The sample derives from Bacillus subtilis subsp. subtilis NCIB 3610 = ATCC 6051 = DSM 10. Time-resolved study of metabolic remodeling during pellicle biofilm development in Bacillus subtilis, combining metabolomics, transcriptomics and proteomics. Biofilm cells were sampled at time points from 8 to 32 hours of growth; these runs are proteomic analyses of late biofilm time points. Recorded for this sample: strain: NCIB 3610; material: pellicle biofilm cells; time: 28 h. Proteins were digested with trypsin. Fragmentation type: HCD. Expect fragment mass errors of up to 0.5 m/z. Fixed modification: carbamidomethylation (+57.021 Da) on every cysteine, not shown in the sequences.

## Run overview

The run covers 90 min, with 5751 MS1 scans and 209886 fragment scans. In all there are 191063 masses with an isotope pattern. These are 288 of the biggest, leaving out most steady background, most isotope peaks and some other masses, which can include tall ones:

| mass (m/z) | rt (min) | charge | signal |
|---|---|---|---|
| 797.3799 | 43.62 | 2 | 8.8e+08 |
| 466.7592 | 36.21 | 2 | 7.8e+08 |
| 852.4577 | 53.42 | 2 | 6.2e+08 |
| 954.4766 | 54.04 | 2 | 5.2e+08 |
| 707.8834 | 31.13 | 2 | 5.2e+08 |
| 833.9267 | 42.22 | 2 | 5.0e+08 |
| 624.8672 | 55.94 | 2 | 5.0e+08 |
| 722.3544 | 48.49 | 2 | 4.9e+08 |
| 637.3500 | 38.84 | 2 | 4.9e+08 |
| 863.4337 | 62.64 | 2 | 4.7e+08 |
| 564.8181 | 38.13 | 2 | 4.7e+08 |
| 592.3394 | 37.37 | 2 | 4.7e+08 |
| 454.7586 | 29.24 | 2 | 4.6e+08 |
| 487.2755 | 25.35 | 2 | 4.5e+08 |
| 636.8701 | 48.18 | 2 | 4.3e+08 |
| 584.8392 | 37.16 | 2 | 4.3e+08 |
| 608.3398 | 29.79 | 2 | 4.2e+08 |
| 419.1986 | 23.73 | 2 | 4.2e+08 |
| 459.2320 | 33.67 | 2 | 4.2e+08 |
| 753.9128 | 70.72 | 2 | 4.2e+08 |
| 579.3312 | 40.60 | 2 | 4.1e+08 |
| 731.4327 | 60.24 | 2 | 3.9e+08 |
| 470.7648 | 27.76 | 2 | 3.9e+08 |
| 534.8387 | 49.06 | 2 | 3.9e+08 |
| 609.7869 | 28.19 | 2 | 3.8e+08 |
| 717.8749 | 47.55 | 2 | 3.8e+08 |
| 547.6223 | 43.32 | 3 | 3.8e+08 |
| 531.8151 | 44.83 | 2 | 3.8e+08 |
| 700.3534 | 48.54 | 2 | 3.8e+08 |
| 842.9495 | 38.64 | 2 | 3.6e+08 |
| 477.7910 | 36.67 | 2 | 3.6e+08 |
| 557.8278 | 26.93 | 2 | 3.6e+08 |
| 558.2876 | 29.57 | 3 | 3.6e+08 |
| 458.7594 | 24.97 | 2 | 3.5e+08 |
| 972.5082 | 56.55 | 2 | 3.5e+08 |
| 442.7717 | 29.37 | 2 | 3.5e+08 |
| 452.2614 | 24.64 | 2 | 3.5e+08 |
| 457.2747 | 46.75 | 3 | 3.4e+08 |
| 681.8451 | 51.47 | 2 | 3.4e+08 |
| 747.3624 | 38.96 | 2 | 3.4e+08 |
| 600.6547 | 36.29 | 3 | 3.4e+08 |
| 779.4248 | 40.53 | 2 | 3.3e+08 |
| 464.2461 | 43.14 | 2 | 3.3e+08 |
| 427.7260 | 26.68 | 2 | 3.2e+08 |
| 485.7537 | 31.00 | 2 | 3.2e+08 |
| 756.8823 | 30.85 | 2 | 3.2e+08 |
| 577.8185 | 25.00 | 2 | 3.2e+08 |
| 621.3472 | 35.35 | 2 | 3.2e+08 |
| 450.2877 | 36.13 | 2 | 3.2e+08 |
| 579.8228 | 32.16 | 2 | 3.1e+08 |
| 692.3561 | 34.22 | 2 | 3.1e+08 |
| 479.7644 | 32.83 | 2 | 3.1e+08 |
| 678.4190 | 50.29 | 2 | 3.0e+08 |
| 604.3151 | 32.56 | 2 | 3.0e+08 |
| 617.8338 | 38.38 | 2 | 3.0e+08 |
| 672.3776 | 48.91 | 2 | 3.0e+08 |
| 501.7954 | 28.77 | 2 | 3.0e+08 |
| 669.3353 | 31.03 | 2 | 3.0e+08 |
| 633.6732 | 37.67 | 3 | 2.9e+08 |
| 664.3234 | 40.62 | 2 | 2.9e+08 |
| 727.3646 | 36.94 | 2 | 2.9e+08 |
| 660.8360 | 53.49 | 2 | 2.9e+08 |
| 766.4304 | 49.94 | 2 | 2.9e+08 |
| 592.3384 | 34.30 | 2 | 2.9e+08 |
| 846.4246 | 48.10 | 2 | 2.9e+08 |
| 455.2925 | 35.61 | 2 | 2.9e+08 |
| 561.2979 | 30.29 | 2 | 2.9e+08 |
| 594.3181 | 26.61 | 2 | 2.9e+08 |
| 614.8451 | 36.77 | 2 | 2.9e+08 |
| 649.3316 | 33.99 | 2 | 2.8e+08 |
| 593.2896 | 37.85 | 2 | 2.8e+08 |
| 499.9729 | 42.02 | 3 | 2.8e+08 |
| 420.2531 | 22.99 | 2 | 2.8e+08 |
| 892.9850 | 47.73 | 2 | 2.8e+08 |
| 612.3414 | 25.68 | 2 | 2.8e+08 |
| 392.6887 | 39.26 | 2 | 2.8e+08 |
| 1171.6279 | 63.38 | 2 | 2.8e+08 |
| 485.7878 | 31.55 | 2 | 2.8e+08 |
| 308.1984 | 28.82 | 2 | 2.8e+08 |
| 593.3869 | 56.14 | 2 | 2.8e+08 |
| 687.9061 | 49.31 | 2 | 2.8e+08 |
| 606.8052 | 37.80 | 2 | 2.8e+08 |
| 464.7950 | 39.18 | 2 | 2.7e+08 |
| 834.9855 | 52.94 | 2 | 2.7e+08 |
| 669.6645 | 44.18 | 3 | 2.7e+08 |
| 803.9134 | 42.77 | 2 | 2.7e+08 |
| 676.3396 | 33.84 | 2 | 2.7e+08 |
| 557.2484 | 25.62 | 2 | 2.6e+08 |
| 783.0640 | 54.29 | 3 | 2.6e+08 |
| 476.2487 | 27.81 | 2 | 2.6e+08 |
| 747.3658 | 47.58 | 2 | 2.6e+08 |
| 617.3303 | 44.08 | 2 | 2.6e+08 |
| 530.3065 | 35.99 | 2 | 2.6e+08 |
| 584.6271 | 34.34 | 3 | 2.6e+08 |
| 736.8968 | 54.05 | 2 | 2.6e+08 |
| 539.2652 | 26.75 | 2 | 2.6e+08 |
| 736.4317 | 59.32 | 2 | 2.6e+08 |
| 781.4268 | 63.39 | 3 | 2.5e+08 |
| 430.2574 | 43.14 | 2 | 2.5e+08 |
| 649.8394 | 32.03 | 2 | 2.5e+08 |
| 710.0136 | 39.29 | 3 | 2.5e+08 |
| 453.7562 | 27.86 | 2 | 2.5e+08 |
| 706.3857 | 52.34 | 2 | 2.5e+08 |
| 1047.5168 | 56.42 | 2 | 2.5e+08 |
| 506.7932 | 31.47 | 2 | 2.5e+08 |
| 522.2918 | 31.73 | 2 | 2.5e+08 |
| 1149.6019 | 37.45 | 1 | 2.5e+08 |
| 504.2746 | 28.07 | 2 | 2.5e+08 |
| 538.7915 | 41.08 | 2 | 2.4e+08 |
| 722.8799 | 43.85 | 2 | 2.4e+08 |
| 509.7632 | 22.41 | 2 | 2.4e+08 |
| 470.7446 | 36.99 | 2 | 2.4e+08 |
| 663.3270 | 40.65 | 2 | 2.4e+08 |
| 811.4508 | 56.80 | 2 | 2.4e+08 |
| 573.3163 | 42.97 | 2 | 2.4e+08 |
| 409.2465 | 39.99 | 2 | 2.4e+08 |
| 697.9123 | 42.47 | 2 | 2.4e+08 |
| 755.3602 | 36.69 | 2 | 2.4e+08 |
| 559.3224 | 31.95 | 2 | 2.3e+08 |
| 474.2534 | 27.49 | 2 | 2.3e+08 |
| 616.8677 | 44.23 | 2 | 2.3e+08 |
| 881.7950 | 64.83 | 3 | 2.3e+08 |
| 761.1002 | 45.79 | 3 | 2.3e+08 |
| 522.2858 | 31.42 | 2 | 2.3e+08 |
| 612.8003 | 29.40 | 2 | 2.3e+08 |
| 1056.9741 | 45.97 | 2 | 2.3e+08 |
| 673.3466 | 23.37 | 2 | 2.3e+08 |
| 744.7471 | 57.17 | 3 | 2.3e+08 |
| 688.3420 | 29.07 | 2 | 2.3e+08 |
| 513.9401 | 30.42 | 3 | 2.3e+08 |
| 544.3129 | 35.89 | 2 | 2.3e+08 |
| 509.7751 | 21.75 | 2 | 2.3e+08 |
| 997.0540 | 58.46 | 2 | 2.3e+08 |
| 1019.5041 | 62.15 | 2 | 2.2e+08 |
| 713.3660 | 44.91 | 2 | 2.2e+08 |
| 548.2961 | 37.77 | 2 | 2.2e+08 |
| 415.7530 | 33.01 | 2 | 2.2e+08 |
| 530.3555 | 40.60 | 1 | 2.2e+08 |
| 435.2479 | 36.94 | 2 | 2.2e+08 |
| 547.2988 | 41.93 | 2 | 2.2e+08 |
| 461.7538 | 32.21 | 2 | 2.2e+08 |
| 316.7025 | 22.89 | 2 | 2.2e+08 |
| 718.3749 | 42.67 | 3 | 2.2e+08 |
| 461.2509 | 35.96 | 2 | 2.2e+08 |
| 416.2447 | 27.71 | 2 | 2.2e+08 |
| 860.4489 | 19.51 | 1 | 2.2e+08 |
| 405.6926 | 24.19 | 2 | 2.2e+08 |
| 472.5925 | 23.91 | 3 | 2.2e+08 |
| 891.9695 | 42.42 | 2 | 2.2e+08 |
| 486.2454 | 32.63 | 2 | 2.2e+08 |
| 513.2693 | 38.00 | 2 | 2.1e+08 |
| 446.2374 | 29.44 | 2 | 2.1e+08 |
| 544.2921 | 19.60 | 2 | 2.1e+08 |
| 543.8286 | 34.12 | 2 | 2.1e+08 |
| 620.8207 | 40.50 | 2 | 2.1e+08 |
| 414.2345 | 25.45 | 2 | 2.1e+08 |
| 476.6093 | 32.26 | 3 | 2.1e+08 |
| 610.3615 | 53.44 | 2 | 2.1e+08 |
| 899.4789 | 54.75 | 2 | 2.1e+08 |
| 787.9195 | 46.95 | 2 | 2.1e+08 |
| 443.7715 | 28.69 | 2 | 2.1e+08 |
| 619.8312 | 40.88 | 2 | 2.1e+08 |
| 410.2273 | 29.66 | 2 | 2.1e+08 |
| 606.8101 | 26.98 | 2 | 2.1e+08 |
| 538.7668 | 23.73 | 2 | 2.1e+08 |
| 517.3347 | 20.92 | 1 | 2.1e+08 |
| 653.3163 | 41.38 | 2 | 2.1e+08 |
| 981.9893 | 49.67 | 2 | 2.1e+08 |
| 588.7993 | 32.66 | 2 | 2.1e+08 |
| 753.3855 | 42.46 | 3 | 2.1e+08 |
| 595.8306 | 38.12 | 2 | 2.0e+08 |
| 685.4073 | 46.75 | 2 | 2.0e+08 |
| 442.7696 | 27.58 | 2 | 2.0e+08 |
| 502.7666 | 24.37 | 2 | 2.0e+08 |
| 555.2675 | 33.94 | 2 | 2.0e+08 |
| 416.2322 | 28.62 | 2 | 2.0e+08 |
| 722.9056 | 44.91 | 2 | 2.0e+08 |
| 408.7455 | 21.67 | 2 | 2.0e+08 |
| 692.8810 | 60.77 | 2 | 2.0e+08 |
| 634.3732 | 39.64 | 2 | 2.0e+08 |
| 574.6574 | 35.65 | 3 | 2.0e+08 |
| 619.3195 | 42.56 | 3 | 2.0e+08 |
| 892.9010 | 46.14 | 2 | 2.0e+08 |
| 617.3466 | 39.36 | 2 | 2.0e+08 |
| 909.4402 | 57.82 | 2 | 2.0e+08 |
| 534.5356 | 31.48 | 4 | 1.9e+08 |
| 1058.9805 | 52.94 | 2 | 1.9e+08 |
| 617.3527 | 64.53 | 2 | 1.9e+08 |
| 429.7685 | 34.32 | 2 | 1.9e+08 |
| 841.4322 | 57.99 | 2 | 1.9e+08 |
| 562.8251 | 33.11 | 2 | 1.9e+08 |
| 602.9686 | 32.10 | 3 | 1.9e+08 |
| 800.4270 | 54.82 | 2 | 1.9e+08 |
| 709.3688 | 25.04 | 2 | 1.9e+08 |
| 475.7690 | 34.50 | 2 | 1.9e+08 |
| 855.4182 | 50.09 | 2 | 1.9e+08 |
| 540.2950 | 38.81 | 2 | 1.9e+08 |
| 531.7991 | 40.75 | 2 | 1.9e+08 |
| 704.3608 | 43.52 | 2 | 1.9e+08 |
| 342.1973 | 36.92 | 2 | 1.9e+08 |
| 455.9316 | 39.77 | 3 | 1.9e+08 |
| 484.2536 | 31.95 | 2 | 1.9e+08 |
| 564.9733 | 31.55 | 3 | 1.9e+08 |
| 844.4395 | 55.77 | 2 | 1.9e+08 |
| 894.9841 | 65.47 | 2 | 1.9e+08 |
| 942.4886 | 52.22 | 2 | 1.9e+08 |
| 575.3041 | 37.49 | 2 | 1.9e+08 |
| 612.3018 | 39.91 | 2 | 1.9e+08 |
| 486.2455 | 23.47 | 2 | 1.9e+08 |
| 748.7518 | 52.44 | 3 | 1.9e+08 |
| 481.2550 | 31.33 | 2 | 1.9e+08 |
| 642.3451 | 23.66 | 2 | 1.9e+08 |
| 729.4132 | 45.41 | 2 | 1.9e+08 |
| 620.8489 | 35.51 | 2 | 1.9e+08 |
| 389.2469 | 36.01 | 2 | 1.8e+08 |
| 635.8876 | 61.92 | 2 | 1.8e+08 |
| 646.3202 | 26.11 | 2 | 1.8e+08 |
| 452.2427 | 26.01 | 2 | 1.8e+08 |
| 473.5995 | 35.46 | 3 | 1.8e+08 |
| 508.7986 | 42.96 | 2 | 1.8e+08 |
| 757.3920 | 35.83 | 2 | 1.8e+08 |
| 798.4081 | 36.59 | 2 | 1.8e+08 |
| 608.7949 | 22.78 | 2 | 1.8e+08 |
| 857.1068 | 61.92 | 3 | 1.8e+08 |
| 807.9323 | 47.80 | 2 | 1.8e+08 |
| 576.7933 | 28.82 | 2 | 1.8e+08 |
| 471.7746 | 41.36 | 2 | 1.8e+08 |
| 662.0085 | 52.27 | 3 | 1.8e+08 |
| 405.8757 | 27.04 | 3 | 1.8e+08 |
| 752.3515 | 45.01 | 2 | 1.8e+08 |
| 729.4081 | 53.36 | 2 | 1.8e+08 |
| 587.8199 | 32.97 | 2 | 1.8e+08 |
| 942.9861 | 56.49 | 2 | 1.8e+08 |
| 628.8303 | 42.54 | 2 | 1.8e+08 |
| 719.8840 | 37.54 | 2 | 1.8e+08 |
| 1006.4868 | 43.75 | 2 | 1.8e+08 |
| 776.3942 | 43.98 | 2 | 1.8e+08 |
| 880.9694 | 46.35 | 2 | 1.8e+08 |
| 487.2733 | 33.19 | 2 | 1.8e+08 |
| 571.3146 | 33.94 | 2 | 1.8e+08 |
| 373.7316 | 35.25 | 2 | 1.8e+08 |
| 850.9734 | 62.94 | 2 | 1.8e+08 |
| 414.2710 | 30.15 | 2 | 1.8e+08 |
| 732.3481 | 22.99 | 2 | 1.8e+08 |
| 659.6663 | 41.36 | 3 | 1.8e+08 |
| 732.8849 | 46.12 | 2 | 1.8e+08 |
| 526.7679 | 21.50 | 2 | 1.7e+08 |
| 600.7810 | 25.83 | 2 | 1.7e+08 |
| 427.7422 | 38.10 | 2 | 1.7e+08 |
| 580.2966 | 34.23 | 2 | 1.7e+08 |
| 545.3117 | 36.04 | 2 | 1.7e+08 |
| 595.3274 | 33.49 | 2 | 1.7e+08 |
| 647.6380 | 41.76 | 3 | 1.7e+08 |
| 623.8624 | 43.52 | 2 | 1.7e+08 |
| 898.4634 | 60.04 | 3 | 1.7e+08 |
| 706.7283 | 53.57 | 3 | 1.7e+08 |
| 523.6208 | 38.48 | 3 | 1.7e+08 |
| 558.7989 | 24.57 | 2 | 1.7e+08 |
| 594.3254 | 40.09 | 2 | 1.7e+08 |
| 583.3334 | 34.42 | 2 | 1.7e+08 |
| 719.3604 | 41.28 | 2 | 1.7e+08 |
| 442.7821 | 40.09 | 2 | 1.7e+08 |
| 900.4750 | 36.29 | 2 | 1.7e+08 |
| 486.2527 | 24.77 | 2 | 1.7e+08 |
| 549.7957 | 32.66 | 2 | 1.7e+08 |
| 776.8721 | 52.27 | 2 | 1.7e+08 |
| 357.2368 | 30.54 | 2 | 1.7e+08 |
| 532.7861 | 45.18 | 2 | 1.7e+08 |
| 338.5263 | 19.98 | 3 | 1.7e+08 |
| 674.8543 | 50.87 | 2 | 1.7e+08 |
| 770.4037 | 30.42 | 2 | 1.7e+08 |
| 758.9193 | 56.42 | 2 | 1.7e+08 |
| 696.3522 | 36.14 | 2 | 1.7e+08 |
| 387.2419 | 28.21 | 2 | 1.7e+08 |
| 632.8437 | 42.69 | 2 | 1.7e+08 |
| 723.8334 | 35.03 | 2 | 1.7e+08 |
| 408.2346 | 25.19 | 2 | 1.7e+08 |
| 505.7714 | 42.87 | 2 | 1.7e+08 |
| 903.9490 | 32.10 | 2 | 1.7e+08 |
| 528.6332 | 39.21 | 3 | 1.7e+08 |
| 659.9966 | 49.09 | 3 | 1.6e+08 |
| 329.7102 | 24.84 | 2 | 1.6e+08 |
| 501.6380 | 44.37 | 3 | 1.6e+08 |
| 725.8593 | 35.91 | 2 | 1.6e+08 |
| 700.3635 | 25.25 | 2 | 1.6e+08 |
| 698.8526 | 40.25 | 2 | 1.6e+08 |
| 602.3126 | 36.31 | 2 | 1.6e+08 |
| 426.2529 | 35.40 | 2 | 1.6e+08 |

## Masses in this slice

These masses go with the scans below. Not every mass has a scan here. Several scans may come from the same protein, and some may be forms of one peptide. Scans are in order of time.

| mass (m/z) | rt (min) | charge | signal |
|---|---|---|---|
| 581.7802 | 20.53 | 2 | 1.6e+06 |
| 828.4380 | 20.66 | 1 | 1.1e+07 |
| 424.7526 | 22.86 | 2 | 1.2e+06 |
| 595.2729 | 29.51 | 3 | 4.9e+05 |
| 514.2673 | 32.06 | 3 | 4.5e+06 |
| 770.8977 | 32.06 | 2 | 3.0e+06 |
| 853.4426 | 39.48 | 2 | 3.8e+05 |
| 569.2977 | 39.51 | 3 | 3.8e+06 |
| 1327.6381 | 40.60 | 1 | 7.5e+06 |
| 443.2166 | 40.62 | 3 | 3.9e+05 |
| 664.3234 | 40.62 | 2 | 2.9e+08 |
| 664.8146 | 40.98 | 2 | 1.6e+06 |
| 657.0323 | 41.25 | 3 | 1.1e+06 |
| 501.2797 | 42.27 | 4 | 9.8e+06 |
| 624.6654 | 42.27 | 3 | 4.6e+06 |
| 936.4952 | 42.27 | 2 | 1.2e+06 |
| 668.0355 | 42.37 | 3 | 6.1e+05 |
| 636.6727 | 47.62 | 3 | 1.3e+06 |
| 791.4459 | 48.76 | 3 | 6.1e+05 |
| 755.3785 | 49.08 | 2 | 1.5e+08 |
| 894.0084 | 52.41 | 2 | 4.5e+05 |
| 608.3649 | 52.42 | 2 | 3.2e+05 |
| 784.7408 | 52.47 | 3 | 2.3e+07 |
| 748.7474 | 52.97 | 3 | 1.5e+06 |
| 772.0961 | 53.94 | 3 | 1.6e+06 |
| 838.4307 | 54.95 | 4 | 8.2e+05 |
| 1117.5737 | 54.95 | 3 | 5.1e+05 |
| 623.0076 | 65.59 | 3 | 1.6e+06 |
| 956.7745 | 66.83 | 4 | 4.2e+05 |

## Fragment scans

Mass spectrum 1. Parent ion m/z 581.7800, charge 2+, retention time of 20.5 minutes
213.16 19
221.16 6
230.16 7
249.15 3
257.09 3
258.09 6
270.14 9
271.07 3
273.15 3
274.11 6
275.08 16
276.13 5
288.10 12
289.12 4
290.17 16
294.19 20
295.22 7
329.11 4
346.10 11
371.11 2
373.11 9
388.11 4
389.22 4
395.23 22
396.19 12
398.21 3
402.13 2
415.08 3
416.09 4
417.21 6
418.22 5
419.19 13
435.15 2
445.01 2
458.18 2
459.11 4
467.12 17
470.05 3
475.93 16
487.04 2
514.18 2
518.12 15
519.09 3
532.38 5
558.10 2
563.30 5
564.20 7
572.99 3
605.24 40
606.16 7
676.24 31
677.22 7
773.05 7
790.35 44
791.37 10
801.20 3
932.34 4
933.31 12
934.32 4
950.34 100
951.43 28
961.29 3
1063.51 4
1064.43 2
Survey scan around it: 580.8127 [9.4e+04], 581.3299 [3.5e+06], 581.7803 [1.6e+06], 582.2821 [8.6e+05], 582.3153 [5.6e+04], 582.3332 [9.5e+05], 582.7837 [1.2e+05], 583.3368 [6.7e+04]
Candidates:
1) VICNASVEDR (confidence 99%)
Peak labels: y2 = 290.17, y3 = 419.19, y4 = 518.12, y5 = 605.24, y6 = 676.24, y7 = 790.35, y8 = 950.34, y8 2+ = 475.93, y9 = 1063.51, b2 = 213.16, b3 = 373.11, y2-NH3 = 273.15, y3-NH3 = 402.13, y5-H2O 2+ = 294.19, y8-H2O = 932.34, y8-NH3 = 933.31, a4 = 459.11, y4 M+1 = 519.09, y5 M+1 = 606.16, y6 M+1 = 677.22, y7 M+1 = 791.37, y8-NH3 M+1 = 934.32, y8 M+1 = 951.43, y9 M+1 = 1064.43

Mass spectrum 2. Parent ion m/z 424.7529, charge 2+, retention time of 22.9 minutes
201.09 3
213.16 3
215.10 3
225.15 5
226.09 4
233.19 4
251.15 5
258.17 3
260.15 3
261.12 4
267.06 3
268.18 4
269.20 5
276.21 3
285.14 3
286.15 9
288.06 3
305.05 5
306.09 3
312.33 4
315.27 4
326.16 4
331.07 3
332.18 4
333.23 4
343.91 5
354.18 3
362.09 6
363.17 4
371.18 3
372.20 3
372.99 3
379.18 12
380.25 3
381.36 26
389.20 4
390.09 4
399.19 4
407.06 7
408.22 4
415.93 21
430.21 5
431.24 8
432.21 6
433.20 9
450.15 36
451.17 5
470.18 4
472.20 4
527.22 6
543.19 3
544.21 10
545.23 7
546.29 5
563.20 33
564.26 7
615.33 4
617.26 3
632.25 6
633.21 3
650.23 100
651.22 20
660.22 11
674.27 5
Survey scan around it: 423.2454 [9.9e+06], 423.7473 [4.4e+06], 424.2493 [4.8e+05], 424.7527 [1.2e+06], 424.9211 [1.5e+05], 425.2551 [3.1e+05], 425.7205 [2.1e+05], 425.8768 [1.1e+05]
Candidates:
1) K[Butyryl]SIAGFR (confidence 90%)
Peak labels: y3 = 379.18, y4 = 450.15, y5 = 563.20, y6 = 650.23, b2 = 286.15, b3 = 399.19, b4 = 470.18, b5 = 527.22, b6 = 674.27, y2-NH3 = 305.05, y3-NH3 = 362.09, y4-NH3 = 433.20, y6-H2O = 632.25, a2 = 258.17, a3 = 371.18, p-H2O 2+ = 415.93, y3 M+1 = 380.25, y4 M+1 = 451.17, y5 M+1 = 564.26, y6 M+1 = 651.22

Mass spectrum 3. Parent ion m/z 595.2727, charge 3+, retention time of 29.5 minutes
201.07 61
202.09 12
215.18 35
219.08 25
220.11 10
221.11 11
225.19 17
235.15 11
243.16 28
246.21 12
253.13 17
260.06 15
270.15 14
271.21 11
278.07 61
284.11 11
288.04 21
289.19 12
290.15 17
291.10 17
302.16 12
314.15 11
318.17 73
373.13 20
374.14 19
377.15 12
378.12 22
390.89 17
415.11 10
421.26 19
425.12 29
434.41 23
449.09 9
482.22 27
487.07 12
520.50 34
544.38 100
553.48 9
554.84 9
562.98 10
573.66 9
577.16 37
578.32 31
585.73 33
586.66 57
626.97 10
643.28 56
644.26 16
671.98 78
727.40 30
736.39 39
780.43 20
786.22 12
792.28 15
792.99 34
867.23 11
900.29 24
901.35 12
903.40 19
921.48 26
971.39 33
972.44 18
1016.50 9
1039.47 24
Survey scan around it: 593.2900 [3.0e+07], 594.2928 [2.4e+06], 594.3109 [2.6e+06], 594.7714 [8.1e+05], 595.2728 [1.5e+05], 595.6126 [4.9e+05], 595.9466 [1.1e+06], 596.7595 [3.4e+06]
Candidates: no confident match

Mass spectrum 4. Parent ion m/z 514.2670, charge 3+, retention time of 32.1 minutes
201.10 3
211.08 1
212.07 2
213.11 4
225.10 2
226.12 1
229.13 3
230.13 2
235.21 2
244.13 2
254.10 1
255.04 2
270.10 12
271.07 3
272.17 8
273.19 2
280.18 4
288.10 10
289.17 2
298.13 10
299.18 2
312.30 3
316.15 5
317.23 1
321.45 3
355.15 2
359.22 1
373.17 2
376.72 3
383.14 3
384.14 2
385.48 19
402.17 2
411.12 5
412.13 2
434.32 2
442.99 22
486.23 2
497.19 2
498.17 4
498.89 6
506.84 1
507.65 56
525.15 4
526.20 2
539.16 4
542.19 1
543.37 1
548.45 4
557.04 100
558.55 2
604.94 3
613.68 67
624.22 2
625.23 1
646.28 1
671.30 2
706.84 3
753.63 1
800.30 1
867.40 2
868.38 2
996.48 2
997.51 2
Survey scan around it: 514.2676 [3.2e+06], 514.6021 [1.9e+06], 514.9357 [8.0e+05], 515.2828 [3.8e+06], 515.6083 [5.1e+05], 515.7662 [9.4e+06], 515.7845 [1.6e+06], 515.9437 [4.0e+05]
Candidates:
1) EAIDMLEVGHLWK (confidence 90%)
Peak labels: y9 2+ = 557.04, b2 = 201.10, b11 2+ = 604.94, y2-NH3 = 316.15, b4-H2O = 411.12

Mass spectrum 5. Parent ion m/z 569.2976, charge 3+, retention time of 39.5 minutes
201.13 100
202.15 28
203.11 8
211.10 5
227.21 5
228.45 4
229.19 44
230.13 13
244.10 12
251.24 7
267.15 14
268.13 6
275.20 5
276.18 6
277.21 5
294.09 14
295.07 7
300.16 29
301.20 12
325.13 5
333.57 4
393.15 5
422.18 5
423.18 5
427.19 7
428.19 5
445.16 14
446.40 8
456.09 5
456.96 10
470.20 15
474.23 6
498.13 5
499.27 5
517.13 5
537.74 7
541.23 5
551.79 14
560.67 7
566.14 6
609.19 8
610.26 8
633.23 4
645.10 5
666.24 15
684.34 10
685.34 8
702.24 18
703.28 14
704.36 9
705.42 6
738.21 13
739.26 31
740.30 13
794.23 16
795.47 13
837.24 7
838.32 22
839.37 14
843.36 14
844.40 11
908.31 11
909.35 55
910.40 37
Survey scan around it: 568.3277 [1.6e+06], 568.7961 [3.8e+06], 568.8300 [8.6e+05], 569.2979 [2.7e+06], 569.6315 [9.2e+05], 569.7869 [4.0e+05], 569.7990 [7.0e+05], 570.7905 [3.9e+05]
Candidates:
1) IHADEIDPLGGAELAGK (confidence 90%)
Peak labels: y3 = 275.20, y8 = 702.24, y10 2+ = 456.96, b2 = 251.24, b5 = 566.14, b7 = 794.23, y5-H2O = 499.27, a3 = 294.09

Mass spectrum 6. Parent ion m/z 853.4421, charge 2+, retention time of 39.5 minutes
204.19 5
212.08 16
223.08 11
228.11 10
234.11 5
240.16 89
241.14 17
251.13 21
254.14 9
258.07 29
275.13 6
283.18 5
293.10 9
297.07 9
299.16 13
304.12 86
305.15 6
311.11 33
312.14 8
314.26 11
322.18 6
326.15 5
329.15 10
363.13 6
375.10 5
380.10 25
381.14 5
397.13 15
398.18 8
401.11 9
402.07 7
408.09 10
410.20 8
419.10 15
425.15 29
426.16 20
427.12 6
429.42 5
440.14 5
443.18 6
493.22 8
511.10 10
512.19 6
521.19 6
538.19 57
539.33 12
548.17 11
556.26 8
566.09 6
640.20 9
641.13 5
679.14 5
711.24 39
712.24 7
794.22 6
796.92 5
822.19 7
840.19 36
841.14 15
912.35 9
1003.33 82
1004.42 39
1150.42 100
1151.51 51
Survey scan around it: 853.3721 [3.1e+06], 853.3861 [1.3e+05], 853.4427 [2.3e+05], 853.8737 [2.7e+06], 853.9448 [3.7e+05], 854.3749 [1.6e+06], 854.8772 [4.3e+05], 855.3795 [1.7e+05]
Same neutral mass as scan 5, in a different charge state and at about the same time. Shared peaks include scan 5's b2, b5, b7 and y3.
Candidates:
1) IHADEIDPLGGAELAGK (confidence 99%)
Peak labels: y2 = 204.19, y3 = 275.13, y10 = 912.35, y16 2+ = 796.92, b2 = 251.13, b3 = 322.18, b5 = 566.09, b7 = 794.22, y3-NH3 = 258.07, b3-H2O = 304.12, b4-H2O = 419.10, b5-H2O = 548.17, a2 = 223.08, a5 = 538.19

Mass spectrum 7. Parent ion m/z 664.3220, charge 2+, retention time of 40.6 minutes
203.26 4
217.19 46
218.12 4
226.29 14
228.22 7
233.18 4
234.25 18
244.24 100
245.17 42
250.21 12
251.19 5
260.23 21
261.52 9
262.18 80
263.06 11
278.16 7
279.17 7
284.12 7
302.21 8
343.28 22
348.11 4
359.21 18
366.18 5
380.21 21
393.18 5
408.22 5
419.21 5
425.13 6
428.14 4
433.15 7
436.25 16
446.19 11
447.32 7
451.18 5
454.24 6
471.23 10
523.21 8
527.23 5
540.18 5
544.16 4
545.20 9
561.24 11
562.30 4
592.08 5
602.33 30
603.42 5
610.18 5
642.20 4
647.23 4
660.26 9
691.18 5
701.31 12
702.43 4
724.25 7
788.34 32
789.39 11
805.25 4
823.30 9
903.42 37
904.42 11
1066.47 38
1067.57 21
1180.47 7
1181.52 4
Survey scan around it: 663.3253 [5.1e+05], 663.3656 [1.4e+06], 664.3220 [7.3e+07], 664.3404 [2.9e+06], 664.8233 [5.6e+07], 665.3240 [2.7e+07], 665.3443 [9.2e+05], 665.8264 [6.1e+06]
Candidates:
1) FNYDSVMQVPK (confidence 99%)
Peak labels: y2 = 244.24, y3 = 343.28, y4 = 471.23, y5 = 602.33, y6 = 701.31, y7 = 788.34, y8 = 903.42, y9 = 1066.47, y10 = 1180.47, b2 = 262.18, b3 = 425.13, b4 = 540.18, y4-NH3 = 454.24, b3-NH3 = 408.22, b4-NH3 = 523.21, b5-NH3 = 610.18, a2 = 234.25, y5 M+1 = 603.42, y6 M+1 = 702.43, y7 M+1 = 789.39, y8 M+1 = 904.42, y9 M+1 = 1067.57

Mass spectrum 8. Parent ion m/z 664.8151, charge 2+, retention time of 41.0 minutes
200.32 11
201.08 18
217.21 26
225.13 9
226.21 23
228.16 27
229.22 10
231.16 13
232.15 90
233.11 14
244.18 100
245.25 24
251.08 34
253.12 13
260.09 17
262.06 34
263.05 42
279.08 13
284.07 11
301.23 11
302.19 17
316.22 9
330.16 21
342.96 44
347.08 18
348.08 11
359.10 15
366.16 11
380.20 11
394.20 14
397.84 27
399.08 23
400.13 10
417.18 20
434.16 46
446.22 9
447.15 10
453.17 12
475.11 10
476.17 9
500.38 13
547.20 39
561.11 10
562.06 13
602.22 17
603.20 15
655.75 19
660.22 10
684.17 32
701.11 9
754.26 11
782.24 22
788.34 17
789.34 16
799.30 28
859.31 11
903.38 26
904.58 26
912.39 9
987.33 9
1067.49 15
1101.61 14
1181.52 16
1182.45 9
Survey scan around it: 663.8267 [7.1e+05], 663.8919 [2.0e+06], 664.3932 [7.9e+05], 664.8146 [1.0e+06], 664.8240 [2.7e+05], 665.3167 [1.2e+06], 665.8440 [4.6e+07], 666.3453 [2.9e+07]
Compared with scan 7, the neutral mass is about 0.99 Da heavier. Shared peaks include scan 7's y2, y5, y7 and y8.
Candidates:
1) FN[Deamidated]YDSVMQVPK (confidence 75%)
2) FNYDSVMQ[Deamidated]VPK (confidence 15%)
Too few site-determining ions to place the modification firmly.
Peak labels (top candidate): y2 = 244.18, y5 = 602.22, y7 = 788.34, y8 = 903.38, y10 = 1181.52, b2 = 263.05, y4-H2O = 453.17, p-H2O 2+ = 655.75

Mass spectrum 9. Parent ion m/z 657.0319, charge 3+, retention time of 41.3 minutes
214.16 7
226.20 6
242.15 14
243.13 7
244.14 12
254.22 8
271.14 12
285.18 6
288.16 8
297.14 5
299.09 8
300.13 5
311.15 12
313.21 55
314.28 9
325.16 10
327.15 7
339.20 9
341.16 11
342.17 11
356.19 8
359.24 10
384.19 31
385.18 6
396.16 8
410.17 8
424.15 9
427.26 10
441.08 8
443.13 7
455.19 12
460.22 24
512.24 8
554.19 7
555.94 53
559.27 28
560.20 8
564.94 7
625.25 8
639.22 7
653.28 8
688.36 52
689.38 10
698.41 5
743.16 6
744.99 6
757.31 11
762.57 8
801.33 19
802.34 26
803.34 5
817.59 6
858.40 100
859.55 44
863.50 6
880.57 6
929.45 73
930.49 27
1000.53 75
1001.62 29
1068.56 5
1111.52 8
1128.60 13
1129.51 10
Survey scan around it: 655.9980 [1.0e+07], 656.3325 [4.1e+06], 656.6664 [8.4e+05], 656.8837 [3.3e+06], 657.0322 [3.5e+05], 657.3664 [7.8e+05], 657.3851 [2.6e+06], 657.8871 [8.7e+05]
Candidates:
1) IEK[Butyryl]IVINMGVGDAVQNAK (confidence 25%)
Peak labels: y4 = 460.22, y5 = 559.27, y8 = 802.34, b4 = 554.19, b5 = 653.28, b5 2+ = 327.15, b6 2+ = 384.19, b7 = 880.57, b9 = 1068.56, b3-NH3 = 424.15, b7-NH3 = 863.50, y5 M+1 = 560.20, y8 M+1 = 803.34

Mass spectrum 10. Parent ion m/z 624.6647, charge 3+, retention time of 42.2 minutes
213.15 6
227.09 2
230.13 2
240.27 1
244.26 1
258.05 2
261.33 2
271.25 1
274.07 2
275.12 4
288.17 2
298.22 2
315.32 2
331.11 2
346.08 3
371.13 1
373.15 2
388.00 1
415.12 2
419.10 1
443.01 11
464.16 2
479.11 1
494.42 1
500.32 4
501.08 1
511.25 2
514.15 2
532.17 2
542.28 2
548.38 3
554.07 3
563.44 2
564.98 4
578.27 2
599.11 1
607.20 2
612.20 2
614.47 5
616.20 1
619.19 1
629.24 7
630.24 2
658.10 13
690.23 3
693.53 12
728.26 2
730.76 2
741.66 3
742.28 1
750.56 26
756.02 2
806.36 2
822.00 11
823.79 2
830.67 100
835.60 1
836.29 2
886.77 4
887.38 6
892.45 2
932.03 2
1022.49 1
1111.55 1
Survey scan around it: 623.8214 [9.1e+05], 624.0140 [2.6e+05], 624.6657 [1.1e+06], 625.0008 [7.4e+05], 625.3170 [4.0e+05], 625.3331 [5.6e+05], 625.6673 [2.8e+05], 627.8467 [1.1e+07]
Relative to scan 1, the neutral mass is about 709.43 Da heavier. Shared peaks include scan 1's b2 and b3. Moved by the same mass, divided by the ion's charge: scan 1's y8 2+ to 830.67 (y14 2+ here).
Candidates:
1) VICNASVEDRVPPFLR (confidence 99%)
Peak labels: y4 = 532.17, y5 = 629.24, y6 = 728.26, y7 2+ = 443.01, y8 2+ = 500.32, y9 2+ = 564.98, y10 2+ = 614.47, y11 2+ = 658.10, y12 2+ = 693.53, y13 2+ = 750.56, y14 2+ = 830.67, y14 3+ = 554.07, y15 2+ = 886.77, b2 = 213.15, b3 = 373.15, y5 M+1 = 630.24

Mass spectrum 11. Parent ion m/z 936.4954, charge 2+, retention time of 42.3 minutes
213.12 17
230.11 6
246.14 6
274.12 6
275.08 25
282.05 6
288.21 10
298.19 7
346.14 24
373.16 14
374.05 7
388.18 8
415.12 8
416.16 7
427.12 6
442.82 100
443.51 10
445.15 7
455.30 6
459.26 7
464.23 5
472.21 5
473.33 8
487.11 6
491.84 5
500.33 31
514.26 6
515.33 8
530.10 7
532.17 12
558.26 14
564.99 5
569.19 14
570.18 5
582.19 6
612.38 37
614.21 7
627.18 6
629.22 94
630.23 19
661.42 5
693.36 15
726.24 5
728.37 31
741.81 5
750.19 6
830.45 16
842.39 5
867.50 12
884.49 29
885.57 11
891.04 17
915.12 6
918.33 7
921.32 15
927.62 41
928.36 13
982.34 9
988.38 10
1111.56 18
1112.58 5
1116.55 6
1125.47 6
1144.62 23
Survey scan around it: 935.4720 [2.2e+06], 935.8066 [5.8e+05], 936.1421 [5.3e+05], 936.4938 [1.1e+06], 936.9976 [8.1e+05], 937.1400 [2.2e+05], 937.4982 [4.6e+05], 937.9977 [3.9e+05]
The same neutral mass as scan 10, at another charge and at about the same time. Recurring here: that scan's b2, b3, y4, y5, y6, y8 2+, y12 2+ and y14 2+.
Candidates:
1) VICNASVEDRVPPFLR (confidence 99%)
Peak labels: y2 = 288.21, y4 = 532.17, y5 = 629.22, y6 = 728.37, y7 = 884.49, y8 2+ = 500.33, y12 2+ = 693.36, y14 2+ = 830.45, b2 = 213.12, b3 = 373.16, b4 = 487.11, b5 = 558.26, b9 = 988.38, b10 = 1144.62, y4-H2O = 514.26, y4-NH3 = 515.33, y5-NH3 = 612.38, y7-NH3 = 867.50, y9-NH3 = 1111.56, b6-H2O = 627.18, b7-H2O = 726.24, a4 = 459.26, a10 = 1116.55, p-H2O 2+ = 927.62, y5 M+1 = 630.23, y7 M+1 = 885.57, y9-NH3 M+1 = 1112.58

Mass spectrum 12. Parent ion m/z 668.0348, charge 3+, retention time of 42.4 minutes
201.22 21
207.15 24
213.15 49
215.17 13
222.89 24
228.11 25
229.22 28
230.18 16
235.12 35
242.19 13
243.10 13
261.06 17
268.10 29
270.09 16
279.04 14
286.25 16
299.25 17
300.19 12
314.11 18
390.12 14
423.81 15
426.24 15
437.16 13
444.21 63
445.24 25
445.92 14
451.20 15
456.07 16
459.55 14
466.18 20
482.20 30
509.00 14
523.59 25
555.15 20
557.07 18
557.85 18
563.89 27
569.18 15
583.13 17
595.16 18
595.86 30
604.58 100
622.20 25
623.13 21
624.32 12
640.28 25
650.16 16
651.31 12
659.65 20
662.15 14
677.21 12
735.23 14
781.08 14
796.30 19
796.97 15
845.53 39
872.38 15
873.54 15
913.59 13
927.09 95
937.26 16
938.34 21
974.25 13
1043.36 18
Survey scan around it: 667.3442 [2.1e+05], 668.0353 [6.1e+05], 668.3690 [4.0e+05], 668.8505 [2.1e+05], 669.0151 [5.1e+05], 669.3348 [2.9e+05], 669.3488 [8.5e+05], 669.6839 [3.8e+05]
Candidates:
1) LVTPGLVDPHTHLVFGGSR (confidence 95%)
Peak labels: y6 = 622.20, y7 = 735.23, y8 = 872.38, y11 2+ = 604.58, b2 = 213.15, b3 = 314.11, a3 = 286.25

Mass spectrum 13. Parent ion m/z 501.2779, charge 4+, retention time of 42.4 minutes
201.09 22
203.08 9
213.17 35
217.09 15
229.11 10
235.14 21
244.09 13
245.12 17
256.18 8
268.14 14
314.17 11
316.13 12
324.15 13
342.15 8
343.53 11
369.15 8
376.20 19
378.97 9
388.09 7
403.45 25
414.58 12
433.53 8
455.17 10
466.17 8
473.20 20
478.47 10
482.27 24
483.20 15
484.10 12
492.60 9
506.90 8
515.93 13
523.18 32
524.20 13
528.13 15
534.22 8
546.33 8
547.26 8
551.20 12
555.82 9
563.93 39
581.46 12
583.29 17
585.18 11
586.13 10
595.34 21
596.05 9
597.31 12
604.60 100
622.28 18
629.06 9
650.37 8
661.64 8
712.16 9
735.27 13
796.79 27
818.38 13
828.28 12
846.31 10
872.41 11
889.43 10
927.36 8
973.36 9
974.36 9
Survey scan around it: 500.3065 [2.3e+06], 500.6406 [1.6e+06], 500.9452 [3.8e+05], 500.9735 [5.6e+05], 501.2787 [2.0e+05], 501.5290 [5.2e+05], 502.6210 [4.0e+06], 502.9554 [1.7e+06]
Same neutral mass as scan 12, at another charge and at about the same time. The peaks in common include scan 12's b2, b3, y6, y7, y8 and y11 2+.
Candidates:
1) LVTPGLVDPHTHLVFGGSR (confidence 99%)
Peak labels: y4 = 376.20, y5 = 523.18, y6 = 622.28, y7 = 735.27, y8 = 872.41, y10 2+ = 555.82, y11 2+ = 604.60, y12 2+ = 661.64, y16 3+ = 563.93, b2 = 213.17, b3 = 314.17, y2-H2O = 244.09, y2-NH3 = 245.12, y5 M+1 = 524.20

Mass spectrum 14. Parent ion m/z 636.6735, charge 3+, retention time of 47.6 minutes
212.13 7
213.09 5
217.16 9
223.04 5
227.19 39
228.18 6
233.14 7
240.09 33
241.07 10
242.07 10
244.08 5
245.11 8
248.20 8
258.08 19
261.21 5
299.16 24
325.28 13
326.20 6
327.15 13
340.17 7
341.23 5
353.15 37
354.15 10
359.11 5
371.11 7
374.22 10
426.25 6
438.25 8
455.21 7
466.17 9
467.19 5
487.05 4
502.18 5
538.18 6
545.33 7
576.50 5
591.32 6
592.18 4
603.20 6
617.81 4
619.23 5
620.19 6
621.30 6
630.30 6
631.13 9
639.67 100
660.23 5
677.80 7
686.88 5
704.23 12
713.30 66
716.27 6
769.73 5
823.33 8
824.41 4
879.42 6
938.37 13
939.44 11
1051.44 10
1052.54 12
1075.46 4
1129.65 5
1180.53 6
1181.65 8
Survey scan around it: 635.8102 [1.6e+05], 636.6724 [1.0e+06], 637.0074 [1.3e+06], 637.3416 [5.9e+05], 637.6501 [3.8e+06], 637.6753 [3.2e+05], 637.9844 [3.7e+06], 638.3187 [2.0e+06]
Candidates:
1) EQLIFPEIDYDK[Butyryl]VTK (confidence 65%)
Peak labels: y2 = 248.20, y4 = 545.33, y5 = 660.23, y6 = 823.33, y7 = 938.37, y8 = 1051.44, y9 = 1180.53, y10 2+ = 639.67, y11 2+ = 713.30, b2 = 258.08, b3 = 371.11, b5 = 631.13, b2-H2O = 240.09, b3-H2O = 353.15, b4-H2O = 466.17, y11-NH3 2+ or y11-H2O 2+ = 704.23, b3-H2O M+1 = 354.15, y6 M+1 = 824.41

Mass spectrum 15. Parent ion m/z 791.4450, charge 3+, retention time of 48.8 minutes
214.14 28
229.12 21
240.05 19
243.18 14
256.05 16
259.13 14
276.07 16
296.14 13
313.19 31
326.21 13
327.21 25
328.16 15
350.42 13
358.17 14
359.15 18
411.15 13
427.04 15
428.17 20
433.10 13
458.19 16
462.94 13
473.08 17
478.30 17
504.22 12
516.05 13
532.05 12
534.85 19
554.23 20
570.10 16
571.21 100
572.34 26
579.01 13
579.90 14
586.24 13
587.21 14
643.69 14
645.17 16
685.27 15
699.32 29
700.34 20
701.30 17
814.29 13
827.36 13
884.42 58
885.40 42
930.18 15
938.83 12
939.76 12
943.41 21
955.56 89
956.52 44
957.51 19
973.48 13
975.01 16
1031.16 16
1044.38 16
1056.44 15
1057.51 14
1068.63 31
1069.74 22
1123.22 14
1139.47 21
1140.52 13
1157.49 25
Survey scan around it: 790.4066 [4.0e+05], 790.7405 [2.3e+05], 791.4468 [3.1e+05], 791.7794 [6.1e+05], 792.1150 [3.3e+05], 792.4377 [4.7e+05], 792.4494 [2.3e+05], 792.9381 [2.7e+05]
Candidates:
1) KAIDSAVEELTFIAGQKPVVTR (confidence 99%)
Peak labels: y2 = 276.07, y5 = 571.21, y6 = 699.32, y7 = 827.36, y8 = 884.42, y9 = 955.56, y9 2+ = 478.30, y10 = 1068.63, y10 2+ = 534.85, y18 2+ = 973.48, b3 = 313.19, b4 = 428.17, b6 = 586.24, b7 = 685.27, b8 = 814.29, b9 = 943.41, b10 = 1056.44, b11 = 1157.49, y3-NH3 = 358.17, y5-NH3 = 554.23, b3-NH3 = 296.14, b4-NH3 = 411.15, b11-H2O = 1139.47, y5 M+1 = 572.34, y9 M+1 = 956.52, y10 M+1 = 1069.74, b11-H2O M+1 = 1140.52

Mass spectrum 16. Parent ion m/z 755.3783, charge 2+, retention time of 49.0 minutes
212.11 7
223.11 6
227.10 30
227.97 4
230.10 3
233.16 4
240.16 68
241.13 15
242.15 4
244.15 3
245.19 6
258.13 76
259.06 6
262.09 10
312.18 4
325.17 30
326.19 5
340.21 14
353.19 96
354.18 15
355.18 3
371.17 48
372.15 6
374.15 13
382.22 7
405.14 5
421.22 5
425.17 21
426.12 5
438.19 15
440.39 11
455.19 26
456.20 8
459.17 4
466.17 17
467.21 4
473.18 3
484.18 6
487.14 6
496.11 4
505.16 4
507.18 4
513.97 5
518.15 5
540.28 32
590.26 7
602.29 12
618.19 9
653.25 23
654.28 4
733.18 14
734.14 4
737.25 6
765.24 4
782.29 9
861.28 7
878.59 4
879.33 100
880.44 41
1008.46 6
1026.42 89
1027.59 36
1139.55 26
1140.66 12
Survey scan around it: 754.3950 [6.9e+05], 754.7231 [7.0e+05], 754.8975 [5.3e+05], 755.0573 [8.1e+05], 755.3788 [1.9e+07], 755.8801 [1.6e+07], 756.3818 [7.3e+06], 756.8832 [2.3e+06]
Candidates:
1) EQLIFPEIDYDK (confidence 99%)
Peak labels: y2 = 262.09, y3 = 425.17, y4 = 540.28, y5 = 653.25, y6 = 782.29, y7 = 879.33, y7 2+ = 440.39, y8 = 1026.42, y9 = 1139.55, b2 = 258.13, b3 = 371.17, b4 = 484.18, y2-H2O = 244.15, y6-NH3 = 765.24, y7-H2O = 861.28, y8-H2O = 1008.46, b2-H2O = 240.16, b3-H2O = 353.19, b4-H2O = 466.17, a2 = 230.10, b3 M+1 = 372.15, y3 M+1 = 426.12, y5 M+1 = 654.28, y7 M+1 = 880.44, y8 M+1 = 1027.59, y9 M+1 = 1140.66

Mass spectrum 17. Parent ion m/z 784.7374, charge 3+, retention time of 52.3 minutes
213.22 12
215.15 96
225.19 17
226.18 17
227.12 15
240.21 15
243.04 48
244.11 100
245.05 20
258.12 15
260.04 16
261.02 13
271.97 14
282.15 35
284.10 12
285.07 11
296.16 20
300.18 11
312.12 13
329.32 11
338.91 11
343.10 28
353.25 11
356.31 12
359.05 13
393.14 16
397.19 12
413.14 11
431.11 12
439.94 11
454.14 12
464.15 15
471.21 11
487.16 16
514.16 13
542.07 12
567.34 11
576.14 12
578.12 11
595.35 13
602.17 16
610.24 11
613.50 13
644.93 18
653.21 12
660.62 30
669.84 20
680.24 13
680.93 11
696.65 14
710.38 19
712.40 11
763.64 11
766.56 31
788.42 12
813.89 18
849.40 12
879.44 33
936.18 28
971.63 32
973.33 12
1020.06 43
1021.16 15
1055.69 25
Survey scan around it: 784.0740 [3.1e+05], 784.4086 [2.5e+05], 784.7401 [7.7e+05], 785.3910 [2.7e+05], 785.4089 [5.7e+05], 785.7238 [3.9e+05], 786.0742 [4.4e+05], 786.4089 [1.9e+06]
Candidates: unknown

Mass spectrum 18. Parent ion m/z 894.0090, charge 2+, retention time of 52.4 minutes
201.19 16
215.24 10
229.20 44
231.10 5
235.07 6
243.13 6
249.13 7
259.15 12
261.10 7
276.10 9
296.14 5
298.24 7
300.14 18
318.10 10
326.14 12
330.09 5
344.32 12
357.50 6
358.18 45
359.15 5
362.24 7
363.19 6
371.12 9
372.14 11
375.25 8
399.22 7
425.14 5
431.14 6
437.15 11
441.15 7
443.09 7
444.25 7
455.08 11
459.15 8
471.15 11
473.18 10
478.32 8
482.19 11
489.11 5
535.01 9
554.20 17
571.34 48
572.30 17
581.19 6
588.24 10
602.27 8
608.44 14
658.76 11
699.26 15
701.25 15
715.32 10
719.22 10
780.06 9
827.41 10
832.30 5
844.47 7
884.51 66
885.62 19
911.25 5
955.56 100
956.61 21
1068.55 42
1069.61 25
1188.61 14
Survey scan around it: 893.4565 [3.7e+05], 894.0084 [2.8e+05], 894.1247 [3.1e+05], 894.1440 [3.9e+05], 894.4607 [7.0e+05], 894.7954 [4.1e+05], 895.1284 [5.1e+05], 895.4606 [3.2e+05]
Relative to scan 15, this peptide measures about 585.31 Da lighter. Recurring here: scan 15's y2, y5, y7, y8, y9, y9 2+, y10 and y10 2+. Shifted by that mass: scan 15's b8 to 229.20 (b2 here), b9 to 358.18 (b3 here), b10 to 471.15 (b4 here), b11 to 572.30 (b5 here).
Candidates:
1) VEELTFIAGQKPVVTR (confidence 99%)
Peak labels: y2 = 276.10, y3 = 375.25, y5 = 571.34, y7 = 827.41, y8 = 884.51, y9 = 955.56, y9 2+ = 478.32, y10 = 1068.55, y10 2+ = 535.01, y11 2+ = 608.44, y13 2+ = 715.32, y14 2+ = 780.06, y15 2+ = 844.47, b2 = 229.20, b3 = 358.18, b4 = 471.15, b5 = 572.30, b6 = 719.22, b7 = 832.30, y2-NH3 = 259.15, b5-H2O = 554.20, b6-H2O = 701.25, a2 = 201.19, a3 = 330.09, a11 = 1188.61, b3 M+1 = 359.15, y8 M+1 = 885.62, y9 M+1 = 956.61, y10 M+1 = 1069.61

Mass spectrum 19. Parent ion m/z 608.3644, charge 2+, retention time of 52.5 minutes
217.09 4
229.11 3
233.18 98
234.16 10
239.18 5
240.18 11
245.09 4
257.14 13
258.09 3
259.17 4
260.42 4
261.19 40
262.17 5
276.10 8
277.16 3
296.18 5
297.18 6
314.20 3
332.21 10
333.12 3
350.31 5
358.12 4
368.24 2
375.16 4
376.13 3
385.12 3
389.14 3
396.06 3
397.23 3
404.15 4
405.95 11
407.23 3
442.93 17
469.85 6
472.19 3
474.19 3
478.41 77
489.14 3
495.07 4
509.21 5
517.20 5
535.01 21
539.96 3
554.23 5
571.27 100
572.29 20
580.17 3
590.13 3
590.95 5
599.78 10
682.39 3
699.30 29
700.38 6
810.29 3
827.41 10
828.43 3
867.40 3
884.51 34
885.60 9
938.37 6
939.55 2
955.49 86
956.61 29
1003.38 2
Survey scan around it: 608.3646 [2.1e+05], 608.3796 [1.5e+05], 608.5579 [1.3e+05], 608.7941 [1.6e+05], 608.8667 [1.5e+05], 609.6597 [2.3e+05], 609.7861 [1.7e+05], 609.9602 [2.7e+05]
Compared with scan 18, the neutral mass is about 571.29 Da lighter. The two peak together, so the shorter may have broken off the longer in the ion source. The peaks in common include that scan's y2, y3, y5, y7, y8, y9, y9 2+ and y10 2+. Moved by the same mass: scan 18's b7 to 261.19 (b2 here).
Candidates:
1) FIAGQKPVVTR (confidence 99%)
Peak labels: y2 = 276.10, y3 = 375.16, y4 = 474.19, y5 = 571.27, y6 = 699.30, y7 = 827.41, y8 = 884.51, y8 2+ = 442.93, y9 = 955.49, y9 2+ = 478.41, y10 2+ = 535.01, b2 = 261.19, b3 = 332.21, b4 = 389.14, b5 = 517.20, y3-NH3 = 358.12, y5-NH3 = 554.23, y6-NH3 = 682.39, y8-NH3 = 867.40, b3-H2O = 314.20, a2 = 233.18, y5 M+1 = 572.29, y6 M+1 = 700.38, y7 M+1 = 828.43, y8 M+1 = 885.60, y9 M+1 = 956.61

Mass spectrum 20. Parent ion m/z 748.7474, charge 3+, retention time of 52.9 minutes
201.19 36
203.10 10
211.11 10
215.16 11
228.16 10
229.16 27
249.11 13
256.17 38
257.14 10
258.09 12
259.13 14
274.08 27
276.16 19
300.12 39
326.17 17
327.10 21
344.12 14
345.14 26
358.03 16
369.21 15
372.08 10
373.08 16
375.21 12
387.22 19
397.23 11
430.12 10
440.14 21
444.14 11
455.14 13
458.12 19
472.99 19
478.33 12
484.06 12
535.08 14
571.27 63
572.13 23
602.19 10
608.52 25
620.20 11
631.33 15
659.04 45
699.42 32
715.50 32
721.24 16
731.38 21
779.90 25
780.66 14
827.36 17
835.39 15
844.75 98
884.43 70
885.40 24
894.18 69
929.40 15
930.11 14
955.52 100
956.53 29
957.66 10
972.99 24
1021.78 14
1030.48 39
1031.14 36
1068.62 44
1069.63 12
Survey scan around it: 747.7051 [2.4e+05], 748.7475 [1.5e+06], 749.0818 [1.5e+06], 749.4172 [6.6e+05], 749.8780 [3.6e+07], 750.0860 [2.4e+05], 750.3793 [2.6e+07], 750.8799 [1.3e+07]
Relative to scan 15, this peptide measures about 128.09 Da lighter. The peaks in common include that scan's y6, y7, y8, y9, y9 2+, y10, y10 2+ and y18 2+. Shifted by that mass: that scan's b4 to 300.12 (b3 here), b6 to 458.12 (b5 here).
Candidates:
1) AIDSAVEELTFIAGQKPVVTR (confidence 99%)
Peak labels: y2 = 276.16, y3 = 375.21, y5 = 571.27, y6 = 699.42, y7 = 827.36, y8 = 884.43, y9 = 955.52, y9 2+ = 478.33, y10 = 1068.62, y10 2+ = 535.08, y11 2+ = 608.52, y12 2+ = 659.04, y13 2+ = 715.50, y14 2+ = 779.90, y15 2+ = 844.75, y16 2+ = 894.18, y17 2+ = 929.40, y18 2+ = 972.99, y19 2+ = 1030.48, b3 = 300.12, b4 = 387.22, b5 = 458.12, y2-H2O = 258.09, y2-NH3 = 259.13, b5-H2O = 440.14, y5 M+1 = 572.13, y8 M+1 = 885.40, y9 M+1 = 956.53, y10 M+1 = 1069.63

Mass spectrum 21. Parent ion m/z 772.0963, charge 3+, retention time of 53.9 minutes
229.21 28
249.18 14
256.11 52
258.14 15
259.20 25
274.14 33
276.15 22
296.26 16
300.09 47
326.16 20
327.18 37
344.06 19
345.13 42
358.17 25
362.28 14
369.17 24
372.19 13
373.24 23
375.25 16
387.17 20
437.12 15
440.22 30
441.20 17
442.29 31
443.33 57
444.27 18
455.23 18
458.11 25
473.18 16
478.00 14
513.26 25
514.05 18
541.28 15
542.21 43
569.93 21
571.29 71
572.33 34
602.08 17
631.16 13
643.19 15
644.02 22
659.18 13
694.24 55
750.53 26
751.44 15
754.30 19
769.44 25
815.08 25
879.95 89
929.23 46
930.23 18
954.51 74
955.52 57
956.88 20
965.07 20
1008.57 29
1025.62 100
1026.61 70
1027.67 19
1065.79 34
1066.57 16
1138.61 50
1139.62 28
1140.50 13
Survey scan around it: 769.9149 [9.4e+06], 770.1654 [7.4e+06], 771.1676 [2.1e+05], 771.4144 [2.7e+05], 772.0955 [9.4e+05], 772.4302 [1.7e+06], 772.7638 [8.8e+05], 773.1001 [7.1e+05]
Candidates:
1) AIDSAVEELTFIAGQK[Butyryl]PVVTR (confidence 45%)
Peak labels: y2 = 276.15, y3 = 375.25, y5 = 571.29, y6 = 769.44, y8 = 954.51, y9 = 1025.62, y9 2+ = 513.26, y10 = 1138.61, y10 2+ = 569.93, y12 2+ = 694.24, y13 2+ = 750.53, y14 2+ = 815.08, y15 2+ = 879.95, y16 2+ = 929.23, y19 2+ = 1065.79, b3 = 300.09, b4 = 387.17, b5 = 458.11, y2-H2O = 258.14, y3-NH3 = 358.17, b4-H2O = 369.17, y5 M+1 = 572.33, y8 M+1 = 955.52, y9 M+1 = 1026.61, y10 M+1 = 1139.62

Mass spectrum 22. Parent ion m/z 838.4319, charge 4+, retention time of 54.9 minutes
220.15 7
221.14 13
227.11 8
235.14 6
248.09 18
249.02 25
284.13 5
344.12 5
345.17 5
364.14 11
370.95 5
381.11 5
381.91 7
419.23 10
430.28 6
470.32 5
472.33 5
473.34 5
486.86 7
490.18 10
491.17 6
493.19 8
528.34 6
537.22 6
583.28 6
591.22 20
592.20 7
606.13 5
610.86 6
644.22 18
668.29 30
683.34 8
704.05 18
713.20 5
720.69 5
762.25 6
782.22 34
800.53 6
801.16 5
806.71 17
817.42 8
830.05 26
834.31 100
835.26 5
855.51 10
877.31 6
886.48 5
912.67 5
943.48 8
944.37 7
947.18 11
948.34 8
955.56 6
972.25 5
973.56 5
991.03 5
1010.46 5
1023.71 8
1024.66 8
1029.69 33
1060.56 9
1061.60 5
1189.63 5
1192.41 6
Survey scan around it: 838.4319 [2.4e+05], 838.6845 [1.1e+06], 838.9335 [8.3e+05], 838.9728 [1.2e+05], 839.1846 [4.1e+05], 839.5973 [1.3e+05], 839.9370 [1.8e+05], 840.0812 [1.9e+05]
Candidates:
1) QHDELRPITFDLDFISHPEGSVLITAGNTK (confidence 90%)
Peak labels: y2 = 248.09, y4 = 419.23, y5 = 490.18, y6 = 591.22, y8 = 817.42, y11 = 1060.56, y12 = 1189.63, y18 2+ = 943.48, b3 = 381.11, y3-H2O = 344.12, b2-NH3 = 249.02, b3-NH3 = 364.14, b6-NH3 = 762.25, b14-H2O 2+ = 855.51, b4-NH3 or y10-H2O 2+ = 493.19, y22-H2O 3+ or b13-H2O 2+ = 782.22, y6 M+1 = 592.20, y11 M+1 = 1061.60

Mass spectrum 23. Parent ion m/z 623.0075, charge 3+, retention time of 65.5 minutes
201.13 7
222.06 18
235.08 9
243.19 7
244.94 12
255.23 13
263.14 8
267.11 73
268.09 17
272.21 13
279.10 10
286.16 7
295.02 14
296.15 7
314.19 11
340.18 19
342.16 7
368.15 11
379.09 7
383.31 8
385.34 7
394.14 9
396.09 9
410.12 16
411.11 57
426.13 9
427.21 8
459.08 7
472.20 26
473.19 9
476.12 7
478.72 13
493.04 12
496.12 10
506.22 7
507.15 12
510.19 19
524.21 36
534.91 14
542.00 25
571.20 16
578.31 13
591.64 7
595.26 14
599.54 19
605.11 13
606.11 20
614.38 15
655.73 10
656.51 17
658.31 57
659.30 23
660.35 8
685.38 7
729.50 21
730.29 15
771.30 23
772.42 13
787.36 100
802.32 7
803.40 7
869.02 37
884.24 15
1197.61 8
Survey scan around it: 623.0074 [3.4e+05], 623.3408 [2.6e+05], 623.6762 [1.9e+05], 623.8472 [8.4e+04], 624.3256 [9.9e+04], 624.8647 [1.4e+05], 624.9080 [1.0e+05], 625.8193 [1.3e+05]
Candidates:
1) MYDFLDK[Butyryl]LISVSLPR (confidence 75%)
Peak labels: y2 = 272.21, y3 = 385.34, y4 = 472.20, y5 = 571.20, y5 2+ = 286.16, y6 = 658.31, y7 = 771.30, y9 2+ = 542.00, y10 = 1197.61, y10 2+ = 599.54, y11 2+ = 655.73, y12 2+ = 729.50, y13 2+ = 787.36, b2 = 295.02, b3 = 410.12, b9 2+ = 605.11, y3-NH3 = 368.15, a2 = 267.11, y4 M+1 = 473.19, y6 M+1 = 659.30, y7 M+1 = 772.42

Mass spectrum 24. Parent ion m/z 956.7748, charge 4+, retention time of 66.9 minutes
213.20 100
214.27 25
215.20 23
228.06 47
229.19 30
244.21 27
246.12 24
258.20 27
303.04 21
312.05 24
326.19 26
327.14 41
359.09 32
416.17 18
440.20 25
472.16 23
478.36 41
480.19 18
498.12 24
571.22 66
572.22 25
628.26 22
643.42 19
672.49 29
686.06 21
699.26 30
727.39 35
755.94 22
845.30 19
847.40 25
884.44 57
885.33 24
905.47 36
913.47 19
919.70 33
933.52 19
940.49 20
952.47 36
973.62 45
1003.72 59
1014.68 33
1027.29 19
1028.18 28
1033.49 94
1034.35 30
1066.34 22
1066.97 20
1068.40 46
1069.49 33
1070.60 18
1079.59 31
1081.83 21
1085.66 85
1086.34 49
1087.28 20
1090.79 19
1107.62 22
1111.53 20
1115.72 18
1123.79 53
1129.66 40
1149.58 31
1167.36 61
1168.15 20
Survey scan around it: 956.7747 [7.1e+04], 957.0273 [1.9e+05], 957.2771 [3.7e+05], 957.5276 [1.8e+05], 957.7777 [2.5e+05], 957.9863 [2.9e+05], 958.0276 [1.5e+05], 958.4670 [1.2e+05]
Candidates: no peptide assigned

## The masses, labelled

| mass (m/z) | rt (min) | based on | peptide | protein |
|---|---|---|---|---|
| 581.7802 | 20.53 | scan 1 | VICNASVEDR | rph |
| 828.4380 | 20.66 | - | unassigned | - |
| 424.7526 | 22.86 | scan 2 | K[Butyryl]SIAGFR | rplE |
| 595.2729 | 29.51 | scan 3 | unassigned | - |
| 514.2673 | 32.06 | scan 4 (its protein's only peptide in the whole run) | EAIDMLEVGHLWK | PBSX family phage terminase large subunit (A0AC62A277) (rests on one peptide) |
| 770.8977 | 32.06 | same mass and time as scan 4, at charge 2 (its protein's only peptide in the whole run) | EAIDMLEVGHLWK | PBSX family phage terminase large subunit (A0AC62A277) (rests on one peptide) |
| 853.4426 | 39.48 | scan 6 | IHADEIDPLGGAELAGK | hutI |
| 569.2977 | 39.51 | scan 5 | IHADEIDPLGGAELAGK | hutI |
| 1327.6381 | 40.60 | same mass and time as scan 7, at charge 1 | FNYDSVMQVPK | rplE |
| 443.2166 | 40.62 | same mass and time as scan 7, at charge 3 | FNYDSVMQVPK | rplE |
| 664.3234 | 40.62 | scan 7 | FNYDSVMQVPK | rplE |
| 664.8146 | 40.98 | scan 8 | FN[Deamidated]YDSVMQVPK (site uncertain) | rplE |
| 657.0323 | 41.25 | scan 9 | IEK[Butyryl]IVINMGVGDAVQNAK (only a guess) | rplE, if the peptide is right |
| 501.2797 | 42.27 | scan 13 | LVTPGLVDPHTHLVFGGSR | hutI |
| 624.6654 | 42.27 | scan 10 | VICNASVEDRVPPFLR | rph |
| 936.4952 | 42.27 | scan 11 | VICNASVEDRVPPFLR | rph |
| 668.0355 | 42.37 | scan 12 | LVTPGLVDPHTHLVFGGSR | hutI |
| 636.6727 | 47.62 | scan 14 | EQLIFPEIDYDK[Butyryl]VTK (uncertain) | rplE, if the peptide is right |
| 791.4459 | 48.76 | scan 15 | KAIDSAVEELTFIAGQKPVVTR | rplE |
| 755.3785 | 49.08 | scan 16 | EQLIFPEIDYDK | rplE |
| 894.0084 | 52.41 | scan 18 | VEELTFIAGQKPVVTR | rplE |
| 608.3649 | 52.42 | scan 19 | FIAGQKPVVTR | rplE |
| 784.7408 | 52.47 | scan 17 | unassigned | - |
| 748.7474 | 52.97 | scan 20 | AIDSAVEELTFIAGQKPVVTR | rplE |
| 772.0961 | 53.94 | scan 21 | AIDSAVEELTFIAGQK[Butyryl]PVVTR (only a guess) | rplE, if the peptide is right |
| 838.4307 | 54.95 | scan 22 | QHDELRPITFDLDFISHPEGSVLITAGNTK | rph |
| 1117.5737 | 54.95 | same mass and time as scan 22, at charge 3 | QHDELRPITFDLDFISHPEGSVLITAGNTK | rph |
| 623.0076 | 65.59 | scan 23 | MYDFLDK[Butyryl]LISVSLPR (uncertain) | rplE, if the peptide is right |
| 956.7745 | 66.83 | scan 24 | unassigned | - |

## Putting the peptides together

- Scans 1, 10, 11 and 22: 3 peptides of Ribonuclease PH (rph, P28619). These scans cover residues 7-52 of its 245 residues.
- Scans 2, 7, 8, 15, 16, 18, 19 and 20: 7 peptides of Large ribosomal subunit protein uL5 (rplE, P12877). These scans cover residues 20-30, 48-69, 72-78 and 134-145 of its 179 residues. Scans 9, 14, 21 and 23 may belong here too.
- Scans 5, 6, 12 and 13: 2 peptides of Imidazolonepropionase (hutI, P42084). These scans cover residues 71-89 and 248-264 of its 421 residues.